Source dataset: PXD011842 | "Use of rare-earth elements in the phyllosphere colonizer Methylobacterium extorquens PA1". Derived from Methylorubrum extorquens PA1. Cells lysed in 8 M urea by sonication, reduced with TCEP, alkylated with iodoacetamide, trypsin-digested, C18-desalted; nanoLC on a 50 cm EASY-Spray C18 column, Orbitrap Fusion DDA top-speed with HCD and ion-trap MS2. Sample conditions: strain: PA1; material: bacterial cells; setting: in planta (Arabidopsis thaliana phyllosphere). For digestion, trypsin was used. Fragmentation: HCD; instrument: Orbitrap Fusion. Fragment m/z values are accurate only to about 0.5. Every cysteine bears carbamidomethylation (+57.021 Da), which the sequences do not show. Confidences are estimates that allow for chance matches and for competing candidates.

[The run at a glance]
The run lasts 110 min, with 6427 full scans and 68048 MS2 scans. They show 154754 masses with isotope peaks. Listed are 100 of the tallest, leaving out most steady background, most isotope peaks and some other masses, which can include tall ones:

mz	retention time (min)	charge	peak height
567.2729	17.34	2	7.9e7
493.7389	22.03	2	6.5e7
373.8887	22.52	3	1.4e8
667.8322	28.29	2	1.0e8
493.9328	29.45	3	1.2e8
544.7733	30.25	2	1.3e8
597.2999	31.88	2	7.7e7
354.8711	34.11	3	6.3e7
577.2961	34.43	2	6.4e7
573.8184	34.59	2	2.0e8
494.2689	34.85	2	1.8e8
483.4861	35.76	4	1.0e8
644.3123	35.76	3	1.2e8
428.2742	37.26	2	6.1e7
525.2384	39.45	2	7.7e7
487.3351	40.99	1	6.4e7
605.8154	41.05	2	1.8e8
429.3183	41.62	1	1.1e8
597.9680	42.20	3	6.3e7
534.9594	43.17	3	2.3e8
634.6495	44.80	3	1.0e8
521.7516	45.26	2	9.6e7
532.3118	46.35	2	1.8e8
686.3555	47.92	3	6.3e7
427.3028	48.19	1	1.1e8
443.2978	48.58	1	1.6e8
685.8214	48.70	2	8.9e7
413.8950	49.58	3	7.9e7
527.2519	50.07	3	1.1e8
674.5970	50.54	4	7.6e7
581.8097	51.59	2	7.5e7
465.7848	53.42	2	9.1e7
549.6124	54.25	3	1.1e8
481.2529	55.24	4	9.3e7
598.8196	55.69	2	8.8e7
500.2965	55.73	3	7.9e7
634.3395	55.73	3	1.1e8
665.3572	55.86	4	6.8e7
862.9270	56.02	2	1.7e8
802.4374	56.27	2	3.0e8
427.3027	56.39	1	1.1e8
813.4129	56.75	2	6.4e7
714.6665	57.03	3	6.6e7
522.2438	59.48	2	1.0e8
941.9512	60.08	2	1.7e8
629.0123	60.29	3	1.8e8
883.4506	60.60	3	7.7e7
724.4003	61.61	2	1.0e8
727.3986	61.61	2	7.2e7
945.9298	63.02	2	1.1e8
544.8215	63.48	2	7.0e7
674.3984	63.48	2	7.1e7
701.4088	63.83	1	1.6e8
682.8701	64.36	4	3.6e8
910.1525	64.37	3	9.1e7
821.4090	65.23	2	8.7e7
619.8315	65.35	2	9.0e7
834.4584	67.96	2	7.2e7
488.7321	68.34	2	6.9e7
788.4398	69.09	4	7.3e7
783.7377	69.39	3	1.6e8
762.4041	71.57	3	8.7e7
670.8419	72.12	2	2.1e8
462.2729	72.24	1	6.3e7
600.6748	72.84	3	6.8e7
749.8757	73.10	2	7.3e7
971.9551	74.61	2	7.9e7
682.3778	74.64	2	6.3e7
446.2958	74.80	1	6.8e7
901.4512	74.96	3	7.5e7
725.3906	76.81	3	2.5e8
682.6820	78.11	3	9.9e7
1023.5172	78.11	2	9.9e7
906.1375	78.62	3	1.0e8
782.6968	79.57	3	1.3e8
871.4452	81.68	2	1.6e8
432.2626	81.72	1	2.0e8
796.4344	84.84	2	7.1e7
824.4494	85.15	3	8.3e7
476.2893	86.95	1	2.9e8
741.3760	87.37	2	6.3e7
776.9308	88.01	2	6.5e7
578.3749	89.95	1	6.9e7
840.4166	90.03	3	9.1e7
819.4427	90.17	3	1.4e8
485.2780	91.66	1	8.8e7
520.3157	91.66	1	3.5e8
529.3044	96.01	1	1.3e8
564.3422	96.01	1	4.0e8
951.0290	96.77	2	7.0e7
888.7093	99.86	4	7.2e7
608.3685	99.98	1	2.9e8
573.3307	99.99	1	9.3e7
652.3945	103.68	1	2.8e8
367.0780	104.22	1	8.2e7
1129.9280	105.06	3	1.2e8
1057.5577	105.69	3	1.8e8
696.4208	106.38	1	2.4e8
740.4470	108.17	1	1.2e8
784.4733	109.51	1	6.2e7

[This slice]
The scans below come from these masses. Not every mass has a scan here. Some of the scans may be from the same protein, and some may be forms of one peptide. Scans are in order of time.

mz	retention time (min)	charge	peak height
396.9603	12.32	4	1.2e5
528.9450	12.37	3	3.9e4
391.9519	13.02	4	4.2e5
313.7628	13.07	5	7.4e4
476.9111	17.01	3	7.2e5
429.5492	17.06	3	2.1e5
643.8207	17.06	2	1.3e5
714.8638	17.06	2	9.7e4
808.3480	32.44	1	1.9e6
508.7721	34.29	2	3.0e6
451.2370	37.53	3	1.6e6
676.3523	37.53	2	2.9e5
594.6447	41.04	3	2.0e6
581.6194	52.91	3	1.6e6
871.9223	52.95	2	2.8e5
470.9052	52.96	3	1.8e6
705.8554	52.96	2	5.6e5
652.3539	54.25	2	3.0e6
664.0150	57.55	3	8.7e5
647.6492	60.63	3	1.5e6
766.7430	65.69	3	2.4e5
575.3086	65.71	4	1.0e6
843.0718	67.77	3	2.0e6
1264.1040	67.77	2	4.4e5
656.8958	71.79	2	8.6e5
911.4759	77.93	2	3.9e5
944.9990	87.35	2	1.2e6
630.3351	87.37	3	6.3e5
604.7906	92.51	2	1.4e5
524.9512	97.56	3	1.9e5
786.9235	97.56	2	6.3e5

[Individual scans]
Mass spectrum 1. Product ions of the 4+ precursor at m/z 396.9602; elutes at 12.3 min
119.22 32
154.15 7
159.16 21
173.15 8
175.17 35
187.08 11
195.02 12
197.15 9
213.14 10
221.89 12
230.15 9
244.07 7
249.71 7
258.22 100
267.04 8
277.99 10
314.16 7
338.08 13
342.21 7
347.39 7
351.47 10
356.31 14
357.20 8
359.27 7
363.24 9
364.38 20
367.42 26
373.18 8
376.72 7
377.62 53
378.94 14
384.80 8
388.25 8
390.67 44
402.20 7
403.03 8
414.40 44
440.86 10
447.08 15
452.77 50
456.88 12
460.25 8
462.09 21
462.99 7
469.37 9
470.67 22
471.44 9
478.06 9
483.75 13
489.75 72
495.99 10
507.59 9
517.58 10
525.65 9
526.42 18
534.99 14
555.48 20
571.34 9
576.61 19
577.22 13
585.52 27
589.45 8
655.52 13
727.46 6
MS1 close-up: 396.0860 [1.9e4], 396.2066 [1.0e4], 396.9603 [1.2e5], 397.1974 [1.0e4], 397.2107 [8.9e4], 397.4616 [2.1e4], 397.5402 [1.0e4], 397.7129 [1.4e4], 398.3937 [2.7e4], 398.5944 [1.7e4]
Interpreted peaks: y4(2+) 258.22; y12(3+) 452.77; y10(3+) 390.67; y11(3+) 414.40; y1 175.17; y10(2+) 585.52; y6(2+) 364.38; y9(2+) 534.99; b2-17 213.14; b2 230.15; a4 388.25; y3 402.20; y6 727.46
Putative peptide: TQDATQGRPDIARR (0.99)

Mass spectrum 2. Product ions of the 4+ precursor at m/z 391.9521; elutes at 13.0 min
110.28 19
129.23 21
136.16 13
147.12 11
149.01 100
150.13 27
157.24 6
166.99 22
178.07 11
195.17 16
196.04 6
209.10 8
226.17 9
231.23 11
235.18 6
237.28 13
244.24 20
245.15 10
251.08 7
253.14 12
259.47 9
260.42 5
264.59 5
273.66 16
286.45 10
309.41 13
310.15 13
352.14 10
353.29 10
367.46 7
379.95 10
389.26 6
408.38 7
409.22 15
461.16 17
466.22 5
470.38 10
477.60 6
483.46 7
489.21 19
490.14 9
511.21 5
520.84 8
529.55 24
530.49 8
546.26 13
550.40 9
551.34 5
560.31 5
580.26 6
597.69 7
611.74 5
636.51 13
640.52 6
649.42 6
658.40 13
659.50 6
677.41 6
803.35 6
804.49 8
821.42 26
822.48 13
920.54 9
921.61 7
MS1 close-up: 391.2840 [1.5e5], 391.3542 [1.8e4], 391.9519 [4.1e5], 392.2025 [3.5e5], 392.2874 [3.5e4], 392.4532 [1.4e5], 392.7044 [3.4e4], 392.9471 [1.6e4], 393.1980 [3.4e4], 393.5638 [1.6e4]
Interpreted peaks: y6 821.42; y8(2+) 529.55; a2 or y1-18 129.23; y2 244.24; b4 409.22; y6+i 822.48; y10(2+) 636.51; imm. Y 136.16; y5 658.40; y1 147.12; y11(3+) 470.38; y2-18 226.17; y7 920.54; y5+i 659.50; b2 157.24
Putative peptide: VGHDVHVYEREPK (0.99)

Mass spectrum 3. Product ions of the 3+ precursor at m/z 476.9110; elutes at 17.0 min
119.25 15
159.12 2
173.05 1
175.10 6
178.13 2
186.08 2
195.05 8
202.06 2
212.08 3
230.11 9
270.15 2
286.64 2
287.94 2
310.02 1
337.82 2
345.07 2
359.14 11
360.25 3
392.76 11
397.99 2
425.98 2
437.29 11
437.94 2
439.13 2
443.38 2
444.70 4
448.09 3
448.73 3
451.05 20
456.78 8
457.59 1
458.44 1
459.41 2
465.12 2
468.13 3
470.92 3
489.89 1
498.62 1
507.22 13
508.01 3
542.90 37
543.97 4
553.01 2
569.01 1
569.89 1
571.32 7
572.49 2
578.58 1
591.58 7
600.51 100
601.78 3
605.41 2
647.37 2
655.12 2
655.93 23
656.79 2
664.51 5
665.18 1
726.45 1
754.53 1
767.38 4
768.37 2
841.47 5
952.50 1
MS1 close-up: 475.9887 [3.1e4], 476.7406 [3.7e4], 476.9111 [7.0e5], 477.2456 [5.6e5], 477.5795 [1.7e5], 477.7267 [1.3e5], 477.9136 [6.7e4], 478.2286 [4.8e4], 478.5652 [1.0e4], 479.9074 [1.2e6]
Compared with scan 1, this peptide measures about 156.10 Da lighter. The peaks in common include scan 1's b2 and y1. Shifted by that mass, divided by the ion's charge: scan 1's y6 to 571.32 (y5 here), y9(2+) to 456.78 (y8(2+) here), y10(2+) to 507.22 (y9(2+) here).
Interpreted peaks: y11(2+) 600.51; y10(2+) 542.90; y9(2+) 507.22; y3 359.14; y7(2+) 392.76; y12-18(3+) 437.29; b2 230.11; y8(2+) 456.78; y5 571.32; y1 175.10; b8-17 841.47; y12(2+) 664.51; y7-17 767.38; b2-18 212.08; y3+i 360.25; y5+i 572.49; a2 202.06; y7-17+i 768.37
Putative peptide: TQDATQGRPDIAR (0.99)

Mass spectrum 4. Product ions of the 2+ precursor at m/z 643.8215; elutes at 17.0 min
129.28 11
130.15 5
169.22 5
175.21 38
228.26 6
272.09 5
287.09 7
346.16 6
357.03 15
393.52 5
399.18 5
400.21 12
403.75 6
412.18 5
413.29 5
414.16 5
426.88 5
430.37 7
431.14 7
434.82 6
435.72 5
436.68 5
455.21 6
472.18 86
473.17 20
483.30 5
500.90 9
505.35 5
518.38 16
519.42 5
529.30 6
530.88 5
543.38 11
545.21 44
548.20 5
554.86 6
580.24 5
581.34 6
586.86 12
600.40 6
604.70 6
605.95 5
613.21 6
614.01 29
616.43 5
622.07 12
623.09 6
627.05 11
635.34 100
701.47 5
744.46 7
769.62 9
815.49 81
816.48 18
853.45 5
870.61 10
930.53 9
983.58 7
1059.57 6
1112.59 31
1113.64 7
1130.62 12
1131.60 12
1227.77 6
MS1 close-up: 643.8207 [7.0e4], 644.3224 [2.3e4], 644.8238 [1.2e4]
Interpreted peaks: b4 472.18; y7 815.49; y1 175.21; b10 1112.59; b4+i 473.17; y7+i 816.48; y4 518.38; y3-17 400.21; y10 1130.62; b5 543.38; a1 129.28; b8 870.61; y8 930.53; b9 983.58; y6 744.46; b2 228.26; b4-17 455.21; y9 1059.57; y4+i 519.42; b8-17 853.45
Putative peptide: RAEDAPETIER (0.99)

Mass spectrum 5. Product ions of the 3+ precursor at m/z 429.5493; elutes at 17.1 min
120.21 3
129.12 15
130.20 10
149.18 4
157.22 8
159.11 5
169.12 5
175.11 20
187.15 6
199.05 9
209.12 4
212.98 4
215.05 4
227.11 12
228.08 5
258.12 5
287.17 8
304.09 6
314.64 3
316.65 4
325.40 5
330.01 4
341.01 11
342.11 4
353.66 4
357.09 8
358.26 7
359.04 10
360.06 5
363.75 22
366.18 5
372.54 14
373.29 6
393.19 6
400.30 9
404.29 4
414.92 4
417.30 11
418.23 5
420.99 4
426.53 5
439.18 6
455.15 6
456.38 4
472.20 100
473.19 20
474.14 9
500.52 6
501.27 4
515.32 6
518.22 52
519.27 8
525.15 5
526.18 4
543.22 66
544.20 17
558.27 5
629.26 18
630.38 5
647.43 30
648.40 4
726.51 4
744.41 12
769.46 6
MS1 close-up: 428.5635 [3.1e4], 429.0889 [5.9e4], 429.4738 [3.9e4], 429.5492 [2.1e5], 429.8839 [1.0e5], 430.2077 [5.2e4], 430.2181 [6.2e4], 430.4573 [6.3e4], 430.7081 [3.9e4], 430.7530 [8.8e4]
The same neutral mass as scan 4, in a different charge state and at about the same time. Shared peaks include that scan's b4, b5, y1, y4 and y6.
Interpreted peaks: b4 472.20; b5 543.22; y4 518.22; y5 647.43; y6-18(2+) 363.75; y1 175.11; b4+i 473.19; b5+i 544.20; a1 129.12; y6(2+) 372.54; y6 744.41; y3 417.30; y3-17 400.30; b3 357.09; y1-18 157.22; y4+i 519.27; y2 304.09; b7 769.46; y5+i 648.40
Putative peptide: RAEDAPETIER (0.99)

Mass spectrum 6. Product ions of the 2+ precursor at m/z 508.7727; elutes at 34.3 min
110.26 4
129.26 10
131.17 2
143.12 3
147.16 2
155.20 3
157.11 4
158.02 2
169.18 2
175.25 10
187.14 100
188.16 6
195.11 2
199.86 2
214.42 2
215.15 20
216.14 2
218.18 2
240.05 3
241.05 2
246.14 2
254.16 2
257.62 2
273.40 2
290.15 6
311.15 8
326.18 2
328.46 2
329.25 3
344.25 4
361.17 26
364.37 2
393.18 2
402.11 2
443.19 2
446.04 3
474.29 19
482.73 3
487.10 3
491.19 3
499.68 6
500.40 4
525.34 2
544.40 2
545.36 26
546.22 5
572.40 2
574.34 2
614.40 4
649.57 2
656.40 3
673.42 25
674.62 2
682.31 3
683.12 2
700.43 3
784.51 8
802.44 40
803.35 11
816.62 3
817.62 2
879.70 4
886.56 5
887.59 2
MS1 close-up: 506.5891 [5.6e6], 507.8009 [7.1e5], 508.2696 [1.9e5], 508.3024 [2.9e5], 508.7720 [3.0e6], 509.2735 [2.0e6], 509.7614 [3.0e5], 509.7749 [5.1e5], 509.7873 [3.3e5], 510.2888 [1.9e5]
Interpreted peaks: a2 187.14; y7 802.44; y5 545.36; y3 361.17; y6 673.42; b2 215.15; y4 474.29; y7+i 803.35; y1 175.25; y7-18 784.51; y2 290.15; y5+i 546.22; b3 344.25; y1-18 157.11; y6+i 674.62; b5-18 525.34; b3-18 326.18
Putative peptide: TIEQAIADR (0.99)

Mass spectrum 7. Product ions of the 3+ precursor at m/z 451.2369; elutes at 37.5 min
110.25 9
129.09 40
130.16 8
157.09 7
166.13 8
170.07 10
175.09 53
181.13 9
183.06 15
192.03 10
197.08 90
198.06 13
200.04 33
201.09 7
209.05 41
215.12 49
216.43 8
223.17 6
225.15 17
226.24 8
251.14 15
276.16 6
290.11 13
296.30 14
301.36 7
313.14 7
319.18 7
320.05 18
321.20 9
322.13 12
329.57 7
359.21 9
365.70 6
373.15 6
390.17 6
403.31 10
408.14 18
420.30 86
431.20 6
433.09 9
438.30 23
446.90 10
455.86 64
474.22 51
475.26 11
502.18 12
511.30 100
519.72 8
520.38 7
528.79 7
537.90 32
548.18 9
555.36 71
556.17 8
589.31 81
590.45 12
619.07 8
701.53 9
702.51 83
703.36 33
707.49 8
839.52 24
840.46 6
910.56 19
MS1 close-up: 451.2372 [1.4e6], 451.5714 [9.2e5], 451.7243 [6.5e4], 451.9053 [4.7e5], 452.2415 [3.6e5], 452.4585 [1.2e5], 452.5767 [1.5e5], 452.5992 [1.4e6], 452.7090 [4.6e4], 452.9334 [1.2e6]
Interpreted peaks: y7(2+) 420.30; y6 702.51; y5 589.31; y10(2+) 555.36; y8(2+) 455.86; y1 175.09; y4 474.22; a2 215.12; y6+i 703.36; y7 839.52; y8 910.56; b2-18 225.15; b3-18 296.30; y2 290.11; y5+i 590.45; y8-18(2+) 446.90; y3 403.31; imm. H 110.25; y9(2+) 519.72; y1-18 157.09; y7+i 840.46
Putative peptide: EIAQAHLDAIDR (0.99)

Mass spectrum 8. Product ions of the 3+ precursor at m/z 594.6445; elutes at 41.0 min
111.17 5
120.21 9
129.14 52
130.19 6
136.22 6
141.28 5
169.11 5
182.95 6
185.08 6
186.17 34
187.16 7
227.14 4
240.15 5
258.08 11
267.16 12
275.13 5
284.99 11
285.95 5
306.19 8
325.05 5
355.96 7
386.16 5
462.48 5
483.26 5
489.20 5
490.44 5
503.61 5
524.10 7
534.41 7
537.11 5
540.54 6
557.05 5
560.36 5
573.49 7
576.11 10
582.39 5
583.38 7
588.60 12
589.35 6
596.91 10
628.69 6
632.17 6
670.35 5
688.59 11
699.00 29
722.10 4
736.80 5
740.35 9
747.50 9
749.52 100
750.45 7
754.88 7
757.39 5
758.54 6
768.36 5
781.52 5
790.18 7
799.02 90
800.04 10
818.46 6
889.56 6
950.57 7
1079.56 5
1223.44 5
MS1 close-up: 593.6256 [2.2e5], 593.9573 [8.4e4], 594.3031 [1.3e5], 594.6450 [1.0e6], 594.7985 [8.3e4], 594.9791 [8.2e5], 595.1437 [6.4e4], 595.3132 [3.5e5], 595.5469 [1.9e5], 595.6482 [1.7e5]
Interpreted peaks: y12(2+) 749.52; y13(2+) 799.02; y1-18 129.14; b2 186.17; y11(2+) 699.00; b3 284.99; y5 688.59; y14(3+) 576.11; y9(2+) 596.91; imm. F 120.21; y12-18(2+) 740.35; y7 950.57; b14(2+) 818.46; y2 275.13; b9(2+) 490.44; y8 1079.56; b2-17 169.11
Putative peptide: GKVTGFLEFDRQEQK (0.99)

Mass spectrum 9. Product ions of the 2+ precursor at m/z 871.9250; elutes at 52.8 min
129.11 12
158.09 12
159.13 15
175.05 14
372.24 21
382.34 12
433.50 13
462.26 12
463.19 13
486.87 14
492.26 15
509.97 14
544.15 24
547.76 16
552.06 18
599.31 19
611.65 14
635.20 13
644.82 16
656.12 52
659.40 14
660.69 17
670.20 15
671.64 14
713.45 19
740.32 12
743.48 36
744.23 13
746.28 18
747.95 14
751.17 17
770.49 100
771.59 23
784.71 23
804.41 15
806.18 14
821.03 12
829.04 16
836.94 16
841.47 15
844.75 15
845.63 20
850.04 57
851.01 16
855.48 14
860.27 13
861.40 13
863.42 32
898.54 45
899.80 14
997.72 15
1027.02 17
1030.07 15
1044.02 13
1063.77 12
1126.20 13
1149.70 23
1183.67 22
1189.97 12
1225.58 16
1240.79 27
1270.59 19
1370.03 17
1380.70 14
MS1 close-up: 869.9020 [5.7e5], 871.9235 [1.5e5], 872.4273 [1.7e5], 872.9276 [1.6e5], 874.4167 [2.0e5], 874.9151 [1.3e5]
Interpreted peaks: y7 770.49; y8 898.54; y13(2+) 743.48; prec-18(2+) 863.42; y11 1240.79; y5 544.15; y7+i 771.59; y10 1183.67; b3 372.24; b7 845.63; b6 746.28; y9 997.72; imm. W 159.13; y1 175.05; y1-17 158.09
Putative peptide: AWNMGWVKPEPSANR (0.99)

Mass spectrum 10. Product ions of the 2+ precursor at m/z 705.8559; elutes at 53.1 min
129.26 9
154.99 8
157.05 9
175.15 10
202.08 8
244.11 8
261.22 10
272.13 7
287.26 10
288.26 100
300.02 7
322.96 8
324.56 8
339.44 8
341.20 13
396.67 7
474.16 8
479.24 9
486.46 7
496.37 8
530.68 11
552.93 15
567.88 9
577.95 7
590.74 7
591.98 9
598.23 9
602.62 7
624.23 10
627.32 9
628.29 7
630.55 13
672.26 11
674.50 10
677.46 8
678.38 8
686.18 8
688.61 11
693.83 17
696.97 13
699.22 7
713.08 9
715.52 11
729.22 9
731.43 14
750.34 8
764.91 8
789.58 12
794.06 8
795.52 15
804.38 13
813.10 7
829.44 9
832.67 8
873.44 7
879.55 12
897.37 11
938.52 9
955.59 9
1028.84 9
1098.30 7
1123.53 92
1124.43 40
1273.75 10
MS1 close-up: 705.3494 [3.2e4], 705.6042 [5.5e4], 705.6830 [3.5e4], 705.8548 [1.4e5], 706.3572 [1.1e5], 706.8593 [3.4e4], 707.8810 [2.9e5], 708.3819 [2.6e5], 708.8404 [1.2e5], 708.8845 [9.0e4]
Interpreted peaks: y2 288.26; b9 1123.53; b9+i 1124.43; prec-18(2+) 696.97; y7 or b7 879.55; y1 175.15; b2 261.22; y6 750.34
Putative peptide: FIDREAFEDLR (0.95)

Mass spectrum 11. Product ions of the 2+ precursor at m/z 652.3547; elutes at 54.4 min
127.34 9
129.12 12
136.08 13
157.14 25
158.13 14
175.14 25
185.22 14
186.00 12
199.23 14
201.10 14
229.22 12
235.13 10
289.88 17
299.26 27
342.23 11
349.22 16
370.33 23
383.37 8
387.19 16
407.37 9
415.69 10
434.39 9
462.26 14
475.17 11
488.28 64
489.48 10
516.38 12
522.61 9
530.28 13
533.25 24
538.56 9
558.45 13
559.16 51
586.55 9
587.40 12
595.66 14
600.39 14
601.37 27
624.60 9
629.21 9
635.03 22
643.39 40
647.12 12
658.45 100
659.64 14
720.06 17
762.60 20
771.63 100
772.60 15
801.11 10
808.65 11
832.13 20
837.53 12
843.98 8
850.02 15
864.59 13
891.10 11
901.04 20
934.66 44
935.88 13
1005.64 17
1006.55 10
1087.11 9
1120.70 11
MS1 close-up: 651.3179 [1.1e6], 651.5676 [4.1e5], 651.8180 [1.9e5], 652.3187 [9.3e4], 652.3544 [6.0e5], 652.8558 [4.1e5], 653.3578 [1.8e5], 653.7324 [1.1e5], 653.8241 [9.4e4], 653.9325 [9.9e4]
Interpreted peaks: y6 658.45; y7 771.63; y4 488.28; y5 559.16; y8 934.66; prec-18(2+) 643.39; b3 299.26; a2 or y1-18 157.14; y1 175.14; b5 533.25; b4 370.33; y9 1005.64; y3 387.19; y7+i 772.60; b2 185.22; y6+i 659.64; imm. Y 136.08; b5-17 516.38; a4 342.23; y9+i 1006.55; y4+i 489.48
Putative peptide: ALNAYIVATPDR (0.99)

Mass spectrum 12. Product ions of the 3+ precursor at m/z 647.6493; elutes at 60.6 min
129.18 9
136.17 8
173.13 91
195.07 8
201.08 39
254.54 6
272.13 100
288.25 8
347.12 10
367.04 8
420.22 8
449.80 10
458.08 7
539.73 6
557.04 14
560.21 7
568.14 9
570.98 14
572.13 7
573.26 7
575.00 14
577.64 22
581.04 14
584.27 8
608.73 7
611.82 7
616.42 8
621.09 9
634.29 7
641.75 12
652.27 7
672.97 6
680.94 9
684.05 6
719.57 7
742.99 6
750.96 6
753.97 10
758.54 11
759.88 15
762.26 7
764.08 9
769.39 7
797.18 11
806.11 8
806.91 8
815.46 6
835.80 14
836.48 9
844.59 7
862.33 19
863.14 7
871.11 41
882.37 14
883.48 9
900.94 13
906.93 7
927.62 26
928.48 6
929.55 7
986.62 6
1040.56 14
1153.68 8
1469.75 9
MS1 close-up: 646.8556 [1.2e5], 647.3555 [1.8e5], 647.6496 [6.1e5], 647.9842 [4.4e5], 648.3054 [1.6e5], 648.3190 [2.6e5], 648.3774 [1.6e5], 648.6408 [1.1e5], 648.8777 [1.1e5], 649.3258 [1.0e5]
Interpreted peaks: y2 272.13; a2 173.13; y16(2+) 871.11; b2 201.08; y9 927.62; y11(2+) 577.64; y16-17(2+) or y16-18(2+) 862.33; b11-18(2+) 570.98; b16(2+) 835.80; y10 1040.56; y5 or y16(3+) 581.04; prec-18(3+) 641.75; b13(2+) 680.94; y11 1153.68; y15(2+) 806.91; y6 652.27; y9+i 928.48
Putative peptide: TVQDCAILLGSMAGHDPR (0.99)

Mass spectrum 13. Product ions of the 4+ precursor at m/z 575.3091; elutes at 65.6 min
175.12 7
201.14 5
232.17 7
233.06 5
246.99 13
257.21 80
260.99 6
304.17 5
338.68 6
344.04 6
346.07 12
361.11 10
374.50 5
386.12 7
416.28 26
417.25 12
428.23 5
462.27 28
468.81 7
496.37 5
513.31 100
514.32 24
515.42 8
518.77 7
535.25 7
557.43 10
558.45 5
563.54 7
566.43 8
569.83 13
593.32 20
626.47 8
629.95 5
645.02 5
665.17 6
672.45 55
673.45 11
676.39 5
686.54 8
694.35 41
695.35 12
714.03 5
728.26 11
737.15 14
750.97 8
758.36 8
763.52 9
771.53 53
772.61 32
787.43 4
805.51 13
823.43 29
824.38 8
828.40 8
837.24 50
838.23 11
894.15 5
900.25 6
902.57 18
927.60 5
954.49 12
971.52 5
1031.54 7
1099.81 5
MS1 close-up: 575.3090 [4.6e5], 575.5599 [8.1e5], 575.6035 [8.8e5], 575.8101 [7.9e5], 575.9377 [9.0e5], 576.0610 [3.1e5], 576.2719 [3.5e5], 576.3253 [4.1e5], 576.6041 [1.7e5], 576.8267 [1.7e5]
Interpreted peaks: y5 513.31; y5(2+) 257.21; b15(2+) 837.24; y4 416.28; y5+i 514.32; b13(2+) 737.15; b2 246.99; b3 346.07; b13-18(2+) or b13-17(2+) 728.26; b14-18(2+) 763.52; y6 626.47; b15-17(2+) or b15-18(2+) 828.40; b12(2+) 686.54; y1 175.12; b11(2+) 629.95
Putative peptide: MDVVEKDGRVEITAELPGLAR (0.99)

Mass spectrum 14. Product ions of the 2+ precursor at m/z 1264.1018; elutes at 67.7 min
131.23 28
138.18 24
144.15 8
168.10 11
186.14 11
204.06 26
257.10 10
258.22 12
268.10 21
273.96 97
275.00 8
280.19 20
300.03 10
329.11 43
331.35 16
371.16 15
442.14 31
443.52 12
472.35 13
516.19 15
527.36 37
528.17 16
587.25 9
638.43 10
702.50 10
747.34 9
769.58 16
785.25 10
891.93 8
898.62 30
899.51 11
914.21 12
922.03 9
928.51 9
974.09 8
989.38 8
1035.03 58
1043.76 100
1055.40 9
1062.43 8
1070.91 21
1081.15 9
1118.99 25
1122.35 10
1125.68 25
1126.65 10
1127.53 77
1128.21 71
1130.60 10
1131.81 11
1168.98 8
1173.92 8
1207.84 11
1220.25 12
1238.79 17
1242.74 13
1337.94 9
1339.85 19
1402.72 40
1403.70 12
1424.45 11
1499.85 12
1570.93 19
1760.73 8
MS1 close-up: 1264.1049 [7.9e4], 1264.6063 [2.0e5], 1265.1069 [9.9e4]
Interpreted peaks: y18(2+) 1043.76; y20(2+) 1127.53; b12 1402.72; y5 527.36; b4 442.14; y8 898.62; y10 1125.68; y12 1339.85; y14 1570.93; y11 1238.79; y5+i 528.17; y3 331.35; y7 769.58; b3 371.16; b12+i 1403.70; y13 1499.85; y8+i 899.51; y21(2+) 1207.84; y10+i 1126.65; y6-17 638.43
Putative peptide: ICPAPCEEACTLNLENQPVAIK (0.99)

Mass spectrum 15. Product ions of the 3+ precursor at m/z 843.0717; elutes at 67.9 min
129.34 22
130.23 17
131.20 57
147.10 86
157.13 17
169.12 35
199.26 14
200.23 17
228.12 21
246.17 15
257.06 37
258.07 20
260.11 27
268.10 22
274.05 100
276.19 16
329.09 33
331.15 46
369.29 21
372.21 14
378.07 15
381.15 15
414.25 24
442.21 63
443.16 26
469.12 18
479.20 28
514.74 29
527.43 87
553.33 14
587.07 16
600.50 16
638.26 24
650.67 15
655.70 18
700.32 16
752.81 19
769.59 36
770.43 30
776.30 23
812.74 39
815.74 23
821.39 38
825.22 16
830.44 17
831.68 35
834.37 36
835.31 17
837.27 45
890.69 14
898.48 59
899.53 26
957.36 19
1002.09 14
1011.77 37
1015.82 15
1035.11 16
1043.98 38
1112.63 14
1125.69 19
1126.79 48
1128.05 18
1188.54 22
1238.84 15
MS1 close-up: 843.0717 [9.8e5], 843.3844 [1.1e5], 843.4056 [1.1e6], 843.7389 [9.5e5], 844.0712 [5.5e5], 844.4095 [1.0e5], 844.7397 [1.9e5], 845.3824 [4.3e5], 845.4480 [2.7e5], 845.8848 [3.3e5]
Same neutral mass as scan 14, in a different charge state and at about the same time. The peaks in common include that scan's b4, y3, y5, y7, y8, y10, y11 and y18(2+).
Interpreted peaks: b2 274.05; y5 527.43; y1 147.10; b4 442.21; y8 898.48; y3 331.15; prec-18(3+) 837.27; y18(2+) 1043.98; y9 1011.77; y7 769.59; y2 260.11; y8+i 899.53; b14(2+) 815.74; b10 1188.54; b8 957.36; y10 1125.69; a2 246.17; y11 1238.84
Putative peptide: ICPAPCEEACTLNLENQPVAIK (0.99)

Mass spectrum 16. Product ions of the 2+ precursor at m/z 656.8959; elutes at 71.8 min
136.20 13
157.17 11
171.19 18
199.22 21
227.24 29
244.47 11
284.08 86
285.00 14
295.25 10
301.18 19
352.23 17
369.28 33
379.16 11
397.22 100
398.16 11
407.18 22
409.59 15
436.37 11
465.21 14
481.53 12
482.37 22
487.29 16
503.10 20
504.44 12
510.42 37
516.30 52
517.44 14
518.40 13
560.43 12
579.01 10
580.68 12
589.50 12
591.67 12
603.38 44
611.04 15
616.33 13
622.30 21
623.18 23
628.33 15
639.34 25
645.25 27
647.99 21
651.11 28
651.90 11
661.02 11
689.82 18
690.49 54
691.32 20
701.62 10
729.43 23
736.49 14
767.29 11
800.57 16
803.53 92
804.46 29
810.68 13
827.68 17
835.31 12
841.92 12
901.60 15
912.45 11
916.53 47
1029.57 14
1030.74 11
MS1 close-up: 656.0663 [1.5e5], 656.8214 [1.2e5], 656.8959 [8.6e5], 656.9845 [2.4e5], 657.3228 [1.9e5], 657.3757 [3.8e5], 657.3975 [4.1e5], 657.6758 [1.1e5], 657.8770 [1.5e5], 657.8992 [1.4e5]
Interpreted peaks: b4 397.22; y9 803.53; b3 284.08; y8 690.49; y6 516.30; y10 916.53; y7 603.38; b5 510.42; a4 369.28; y9+i 804.46; a5 482.37; prec-18(2+) 647.99; y8+i 691.32; b2 171.19; y11 1029.57; y6+i 517.44; b4+i 398.16; y11+i 1030.74; b4-18 379.16
Putative peptide: GLILILSSPSGAGK (0.99)

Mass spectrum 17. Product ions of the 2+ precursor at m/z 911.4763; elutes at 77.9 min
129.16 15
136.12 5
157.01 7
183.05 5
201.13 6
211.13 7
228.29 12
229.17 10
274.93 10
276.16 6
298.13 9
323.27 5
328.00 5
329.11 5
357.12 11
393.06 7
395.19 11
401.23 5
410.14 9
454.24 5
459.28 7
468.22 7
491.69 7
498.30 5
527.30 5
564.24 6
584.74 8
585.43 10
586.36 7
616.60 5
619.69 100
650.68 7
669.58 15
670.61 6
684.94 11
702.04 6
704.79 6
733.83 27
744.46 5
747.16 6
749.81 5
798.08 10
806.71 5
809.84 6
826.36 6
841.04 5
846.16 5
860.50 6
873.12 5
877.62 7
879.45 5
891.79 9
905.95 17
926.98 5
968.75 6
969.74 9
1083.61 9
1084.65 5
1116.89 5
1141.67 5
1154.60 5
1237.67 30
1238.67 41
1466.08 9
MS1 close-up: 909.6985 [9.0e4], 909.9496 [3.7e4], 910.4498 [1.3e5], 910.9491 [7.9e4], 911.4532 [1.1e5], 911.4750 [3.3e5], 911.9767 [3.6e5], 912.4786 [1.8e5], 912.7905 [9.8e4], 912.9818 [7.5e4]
Interpreted peaks: y13(2+) 619.69; y13 1237.67; y15(2+) 733.83; y7 669.58; a2 or y1-18 129.16; b3 228.29; b4 357.12; y14(2+) 684.94; b6 585.43; y16(2+) 798.08; y15 1466.08; y11 1083.61; b2 157.01; y5 459.28; y10 968.75; y7+i 670.61; a9 826.36; y11+i 1084.65; b5 454.24
Putative peptide: VGAEPMPGN[Deamidated]GELPILAAGK (0.90)

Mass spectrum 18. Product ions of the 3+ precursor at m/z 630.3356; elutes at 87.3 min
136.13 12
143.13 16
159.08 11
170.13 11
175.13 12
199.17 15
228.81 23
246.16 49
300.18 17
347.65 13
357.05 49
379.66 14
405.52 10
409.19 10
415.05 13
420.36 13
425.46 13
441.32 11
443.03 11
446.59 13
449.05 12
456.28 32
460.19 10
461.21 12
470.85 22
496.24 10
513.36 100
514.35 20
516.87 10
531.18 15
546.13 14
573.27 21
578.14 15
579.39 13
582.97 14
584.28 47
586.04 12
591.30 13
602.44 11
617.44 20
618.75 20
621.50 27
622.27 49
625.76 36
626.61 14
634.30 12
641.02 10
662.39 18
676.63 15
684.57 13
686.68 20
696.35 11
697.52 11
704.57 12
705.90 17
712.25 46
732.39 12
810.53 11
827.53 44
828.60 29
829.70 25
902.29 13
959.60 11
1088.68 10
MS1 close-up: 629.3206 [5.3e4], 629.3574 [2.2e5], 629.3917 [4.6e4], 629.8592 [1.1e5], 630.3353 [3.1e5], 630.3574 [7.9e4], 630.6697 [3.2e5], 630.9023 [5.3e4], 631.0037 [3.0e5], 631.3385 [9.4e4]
Interpreted peaks: y5 513.36; y2 246.16; b3 357.05; y6 584.28; y7 712.25; y8 827.53; y4 456.28; y8+i 828.60; y4(2+) 228.81; y9(2+) 470.85; imm. Y 136.13; y1 175.13; imm. W 159.08; y5-17 496.24
Putative peptide: WGIIAYASSLDQAGPIAR (0.99)

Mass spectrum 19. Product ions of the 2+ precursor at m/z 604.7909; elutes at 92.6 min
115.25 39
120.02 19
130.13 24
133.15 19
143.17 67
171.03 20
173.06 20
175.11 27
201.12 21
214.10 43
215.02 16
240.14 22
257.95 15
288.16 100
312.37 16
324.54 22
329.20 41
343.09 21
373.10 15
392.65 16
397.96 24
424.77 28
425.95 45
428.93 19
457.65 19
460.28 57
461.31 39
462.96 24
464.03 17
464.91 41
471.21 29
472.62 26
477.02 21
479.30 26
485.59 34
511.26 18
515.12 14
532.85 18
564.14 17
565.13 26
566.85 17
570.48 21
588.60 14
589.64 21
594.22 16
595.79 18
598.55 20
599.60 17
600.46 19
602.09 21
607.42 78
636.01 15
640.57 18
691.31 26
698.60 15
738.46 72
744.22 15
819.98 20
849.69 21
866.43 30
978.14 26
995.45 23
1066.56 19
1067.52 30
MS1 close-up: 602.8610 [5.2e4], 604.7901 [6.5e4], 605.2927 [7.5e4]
Interpreted peaks: y2 288.16; y5 607.42; y6 738.46; b1 143.17; y4 460.28; b2 214.10; a1 115.25; y7 866.43; b4 471.21; y1 175.11; y8 995.45; b3 343.09; imm. F 120.02; y9 1066.56; prec-18(2+) 595.79
Putative peptide: [Carbamyl]-VAEQMFGDLR (0.90)

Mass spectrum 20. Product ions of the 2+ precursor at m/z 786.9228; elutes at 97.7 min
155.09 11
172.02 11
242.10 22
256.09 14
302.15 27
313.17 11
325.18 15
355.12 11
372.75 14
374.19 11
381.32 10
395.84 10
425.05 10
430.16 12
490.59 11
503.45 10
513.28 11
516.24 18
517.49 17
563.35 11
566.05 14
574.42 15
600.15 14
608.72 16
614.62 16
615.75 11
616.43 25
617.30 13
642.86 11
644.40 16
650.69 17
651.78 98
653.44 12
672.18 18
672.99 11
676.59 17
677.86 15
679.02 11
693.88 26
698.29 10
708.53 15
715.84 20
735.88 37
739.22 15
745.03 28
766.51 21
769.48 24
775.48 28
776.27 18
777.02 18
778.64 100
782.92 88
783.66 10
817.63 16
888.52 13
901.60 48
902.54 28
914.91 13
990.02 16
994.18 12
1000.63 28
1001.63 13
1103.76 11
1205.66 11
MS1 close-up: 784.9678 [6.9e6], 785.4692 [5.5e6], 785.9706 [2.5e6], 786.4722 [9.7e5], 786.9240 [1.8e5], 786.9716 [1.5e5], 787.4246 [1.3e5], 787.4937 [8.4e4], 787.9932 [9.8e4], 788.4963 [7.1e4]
Interpreted peaks: y13(2+) 651.78; y9 901.60; y9+i 902.54; y10 1000.63; y6 616.43; b8-18 or y8-17 769.48; a7 644.40; y11(2+) 574.42; y6+i 617.30; y10+i 1001.63; y5 503.45
Putative peptide: TGLPGFVDGLLAEAGR (0.90)

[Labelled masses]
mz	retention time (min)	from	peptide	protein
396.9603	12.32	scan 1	TQDATQGRPDIARR	gmk
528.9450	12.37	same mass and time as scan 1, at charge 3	TQDATQGRPDIARR	gmk
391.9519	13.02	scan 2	VGHDVHVYEREPK	Glutamate synthase subunit beta (A0AAX3WBY2)
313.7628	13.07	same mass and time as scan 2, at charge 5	VGHDVHVYEREPK	Glutamate synthase subunit beta (A0AAX3WBY2)
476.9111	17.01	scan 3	TQDATQGRPDIAR	gmk
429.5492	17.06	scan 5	RAEDAPETIER	gmk
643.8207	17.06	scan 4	RAEDAPETIER	gmk
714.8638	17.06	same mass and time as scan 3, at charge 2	TQDATQGRPDIAR	gmk
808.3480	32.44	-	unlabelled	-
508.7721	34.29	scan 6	TIEQAIADR	Glutamate synthase subunit beta (A0AAX3WBY2)
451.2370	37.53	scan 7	EIAQAHLDAIDR	gatA
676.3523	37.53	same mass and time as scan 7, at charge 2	EIAQAHLDAIDR	gatA
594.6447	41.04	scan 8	GKVTGFLEFDRQEQK	Glutamate synthase subunit beta (A0AAX3WBY2)
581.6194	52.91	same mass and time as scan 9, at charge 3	AWNMGWVKPEPSANR	Glutamate synthase subunit beta (A0AAX3WBY2)
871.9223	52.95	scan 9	AWNMGWVKPEPSANR	Glutamate synthase subunit beta (A0AAX3WBY2)
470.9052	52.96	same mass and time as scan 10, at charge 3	FIDREAFEDLR	gmk
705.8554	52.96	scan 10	FIDREAFEDLR	gmk
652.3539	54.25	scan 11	ALNAYIVATPDR	gatA
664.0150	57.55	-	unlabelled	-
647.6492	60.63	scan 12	TVQDCAILLGSMAGHDPR	gatA
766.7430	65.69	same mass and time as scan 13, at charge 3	MDVVEKDGRVEITAELPGLAR	Hsp20/alpha crystallin family protein (A0A1P8QR97)
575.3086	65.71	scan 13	MDVVEKDGRVEITAELPGLAR	Hsp20/alpha crystallin family protein (A0A1P8QR97)
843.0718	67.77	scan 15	ICPAPCEEACTLNLENQPVAIK	Glutamate synthase subunit beta (A0AAX3WBY2)
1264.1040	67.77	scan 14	ICPAPCEEACTLNLENQPVAIK	Glutamate synthase subunit beta (A0AAX3WBY2)
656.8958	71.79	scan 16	GLILILSSPSGAGK	gmk
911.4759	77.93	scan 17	VGAEPMPGN[Deamidated]GELPILAAGK	Glutamate synthase subunit beta (A0AAX3WBY2)
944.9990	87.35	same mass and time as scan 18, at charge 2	WGIIAYASSLDQAGPIAR	gatA
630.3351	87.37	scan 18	WGIIAYASSLDQAGPIAR	gatA
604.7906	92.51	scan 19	[Carbamyl]-VAEQMFGDLR	Hsp20/alpha crystallin family protein (A0A1P8QR97)
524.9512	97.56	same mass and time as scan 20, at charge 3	TGLPGFVDGLLAEAGR	gmk
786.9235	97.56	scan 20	TGLPGFVDGLLAEAGR	gmk

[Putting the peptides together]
- Scans 1, 3, 4, 5, 10, 16 and 20: 6 peptides of Guanylate kinase (gmk, A0A1S1P5K1, Methylorubrum extorquens). These scans cover residues 2-29, 67-77, 150-160 and 206-221 of its 223 residues.
- Scans 2, 6, 8, 9, 14, 15 and 17: 6 peptides of Glutamate synthase subunit beta (KEC54_18005, A0AAX3WBY2, Methylorubrum extorquens). These scans cover residues 2-16, 98-143, 167-179 and 270-288 of its 477 residues.
- Scans 7, 11, 12 and 18: 4 peptides of Glutamyl-tRNA(Gln) amidotransferase subunit A (gatA, A9W748, Methylorubrum extorquens). These scans cover residues 25-36, 39-50 and 205-240 of its 493 residues.
- Scans 13 and 19: 2 peptides of Hsp20/alpha crystallin family protein (KEC54_19230, A0A1P8QR97, Methylorubrum extorquens). These scans cover residues 30-39 and 53-73 of its 158 residues.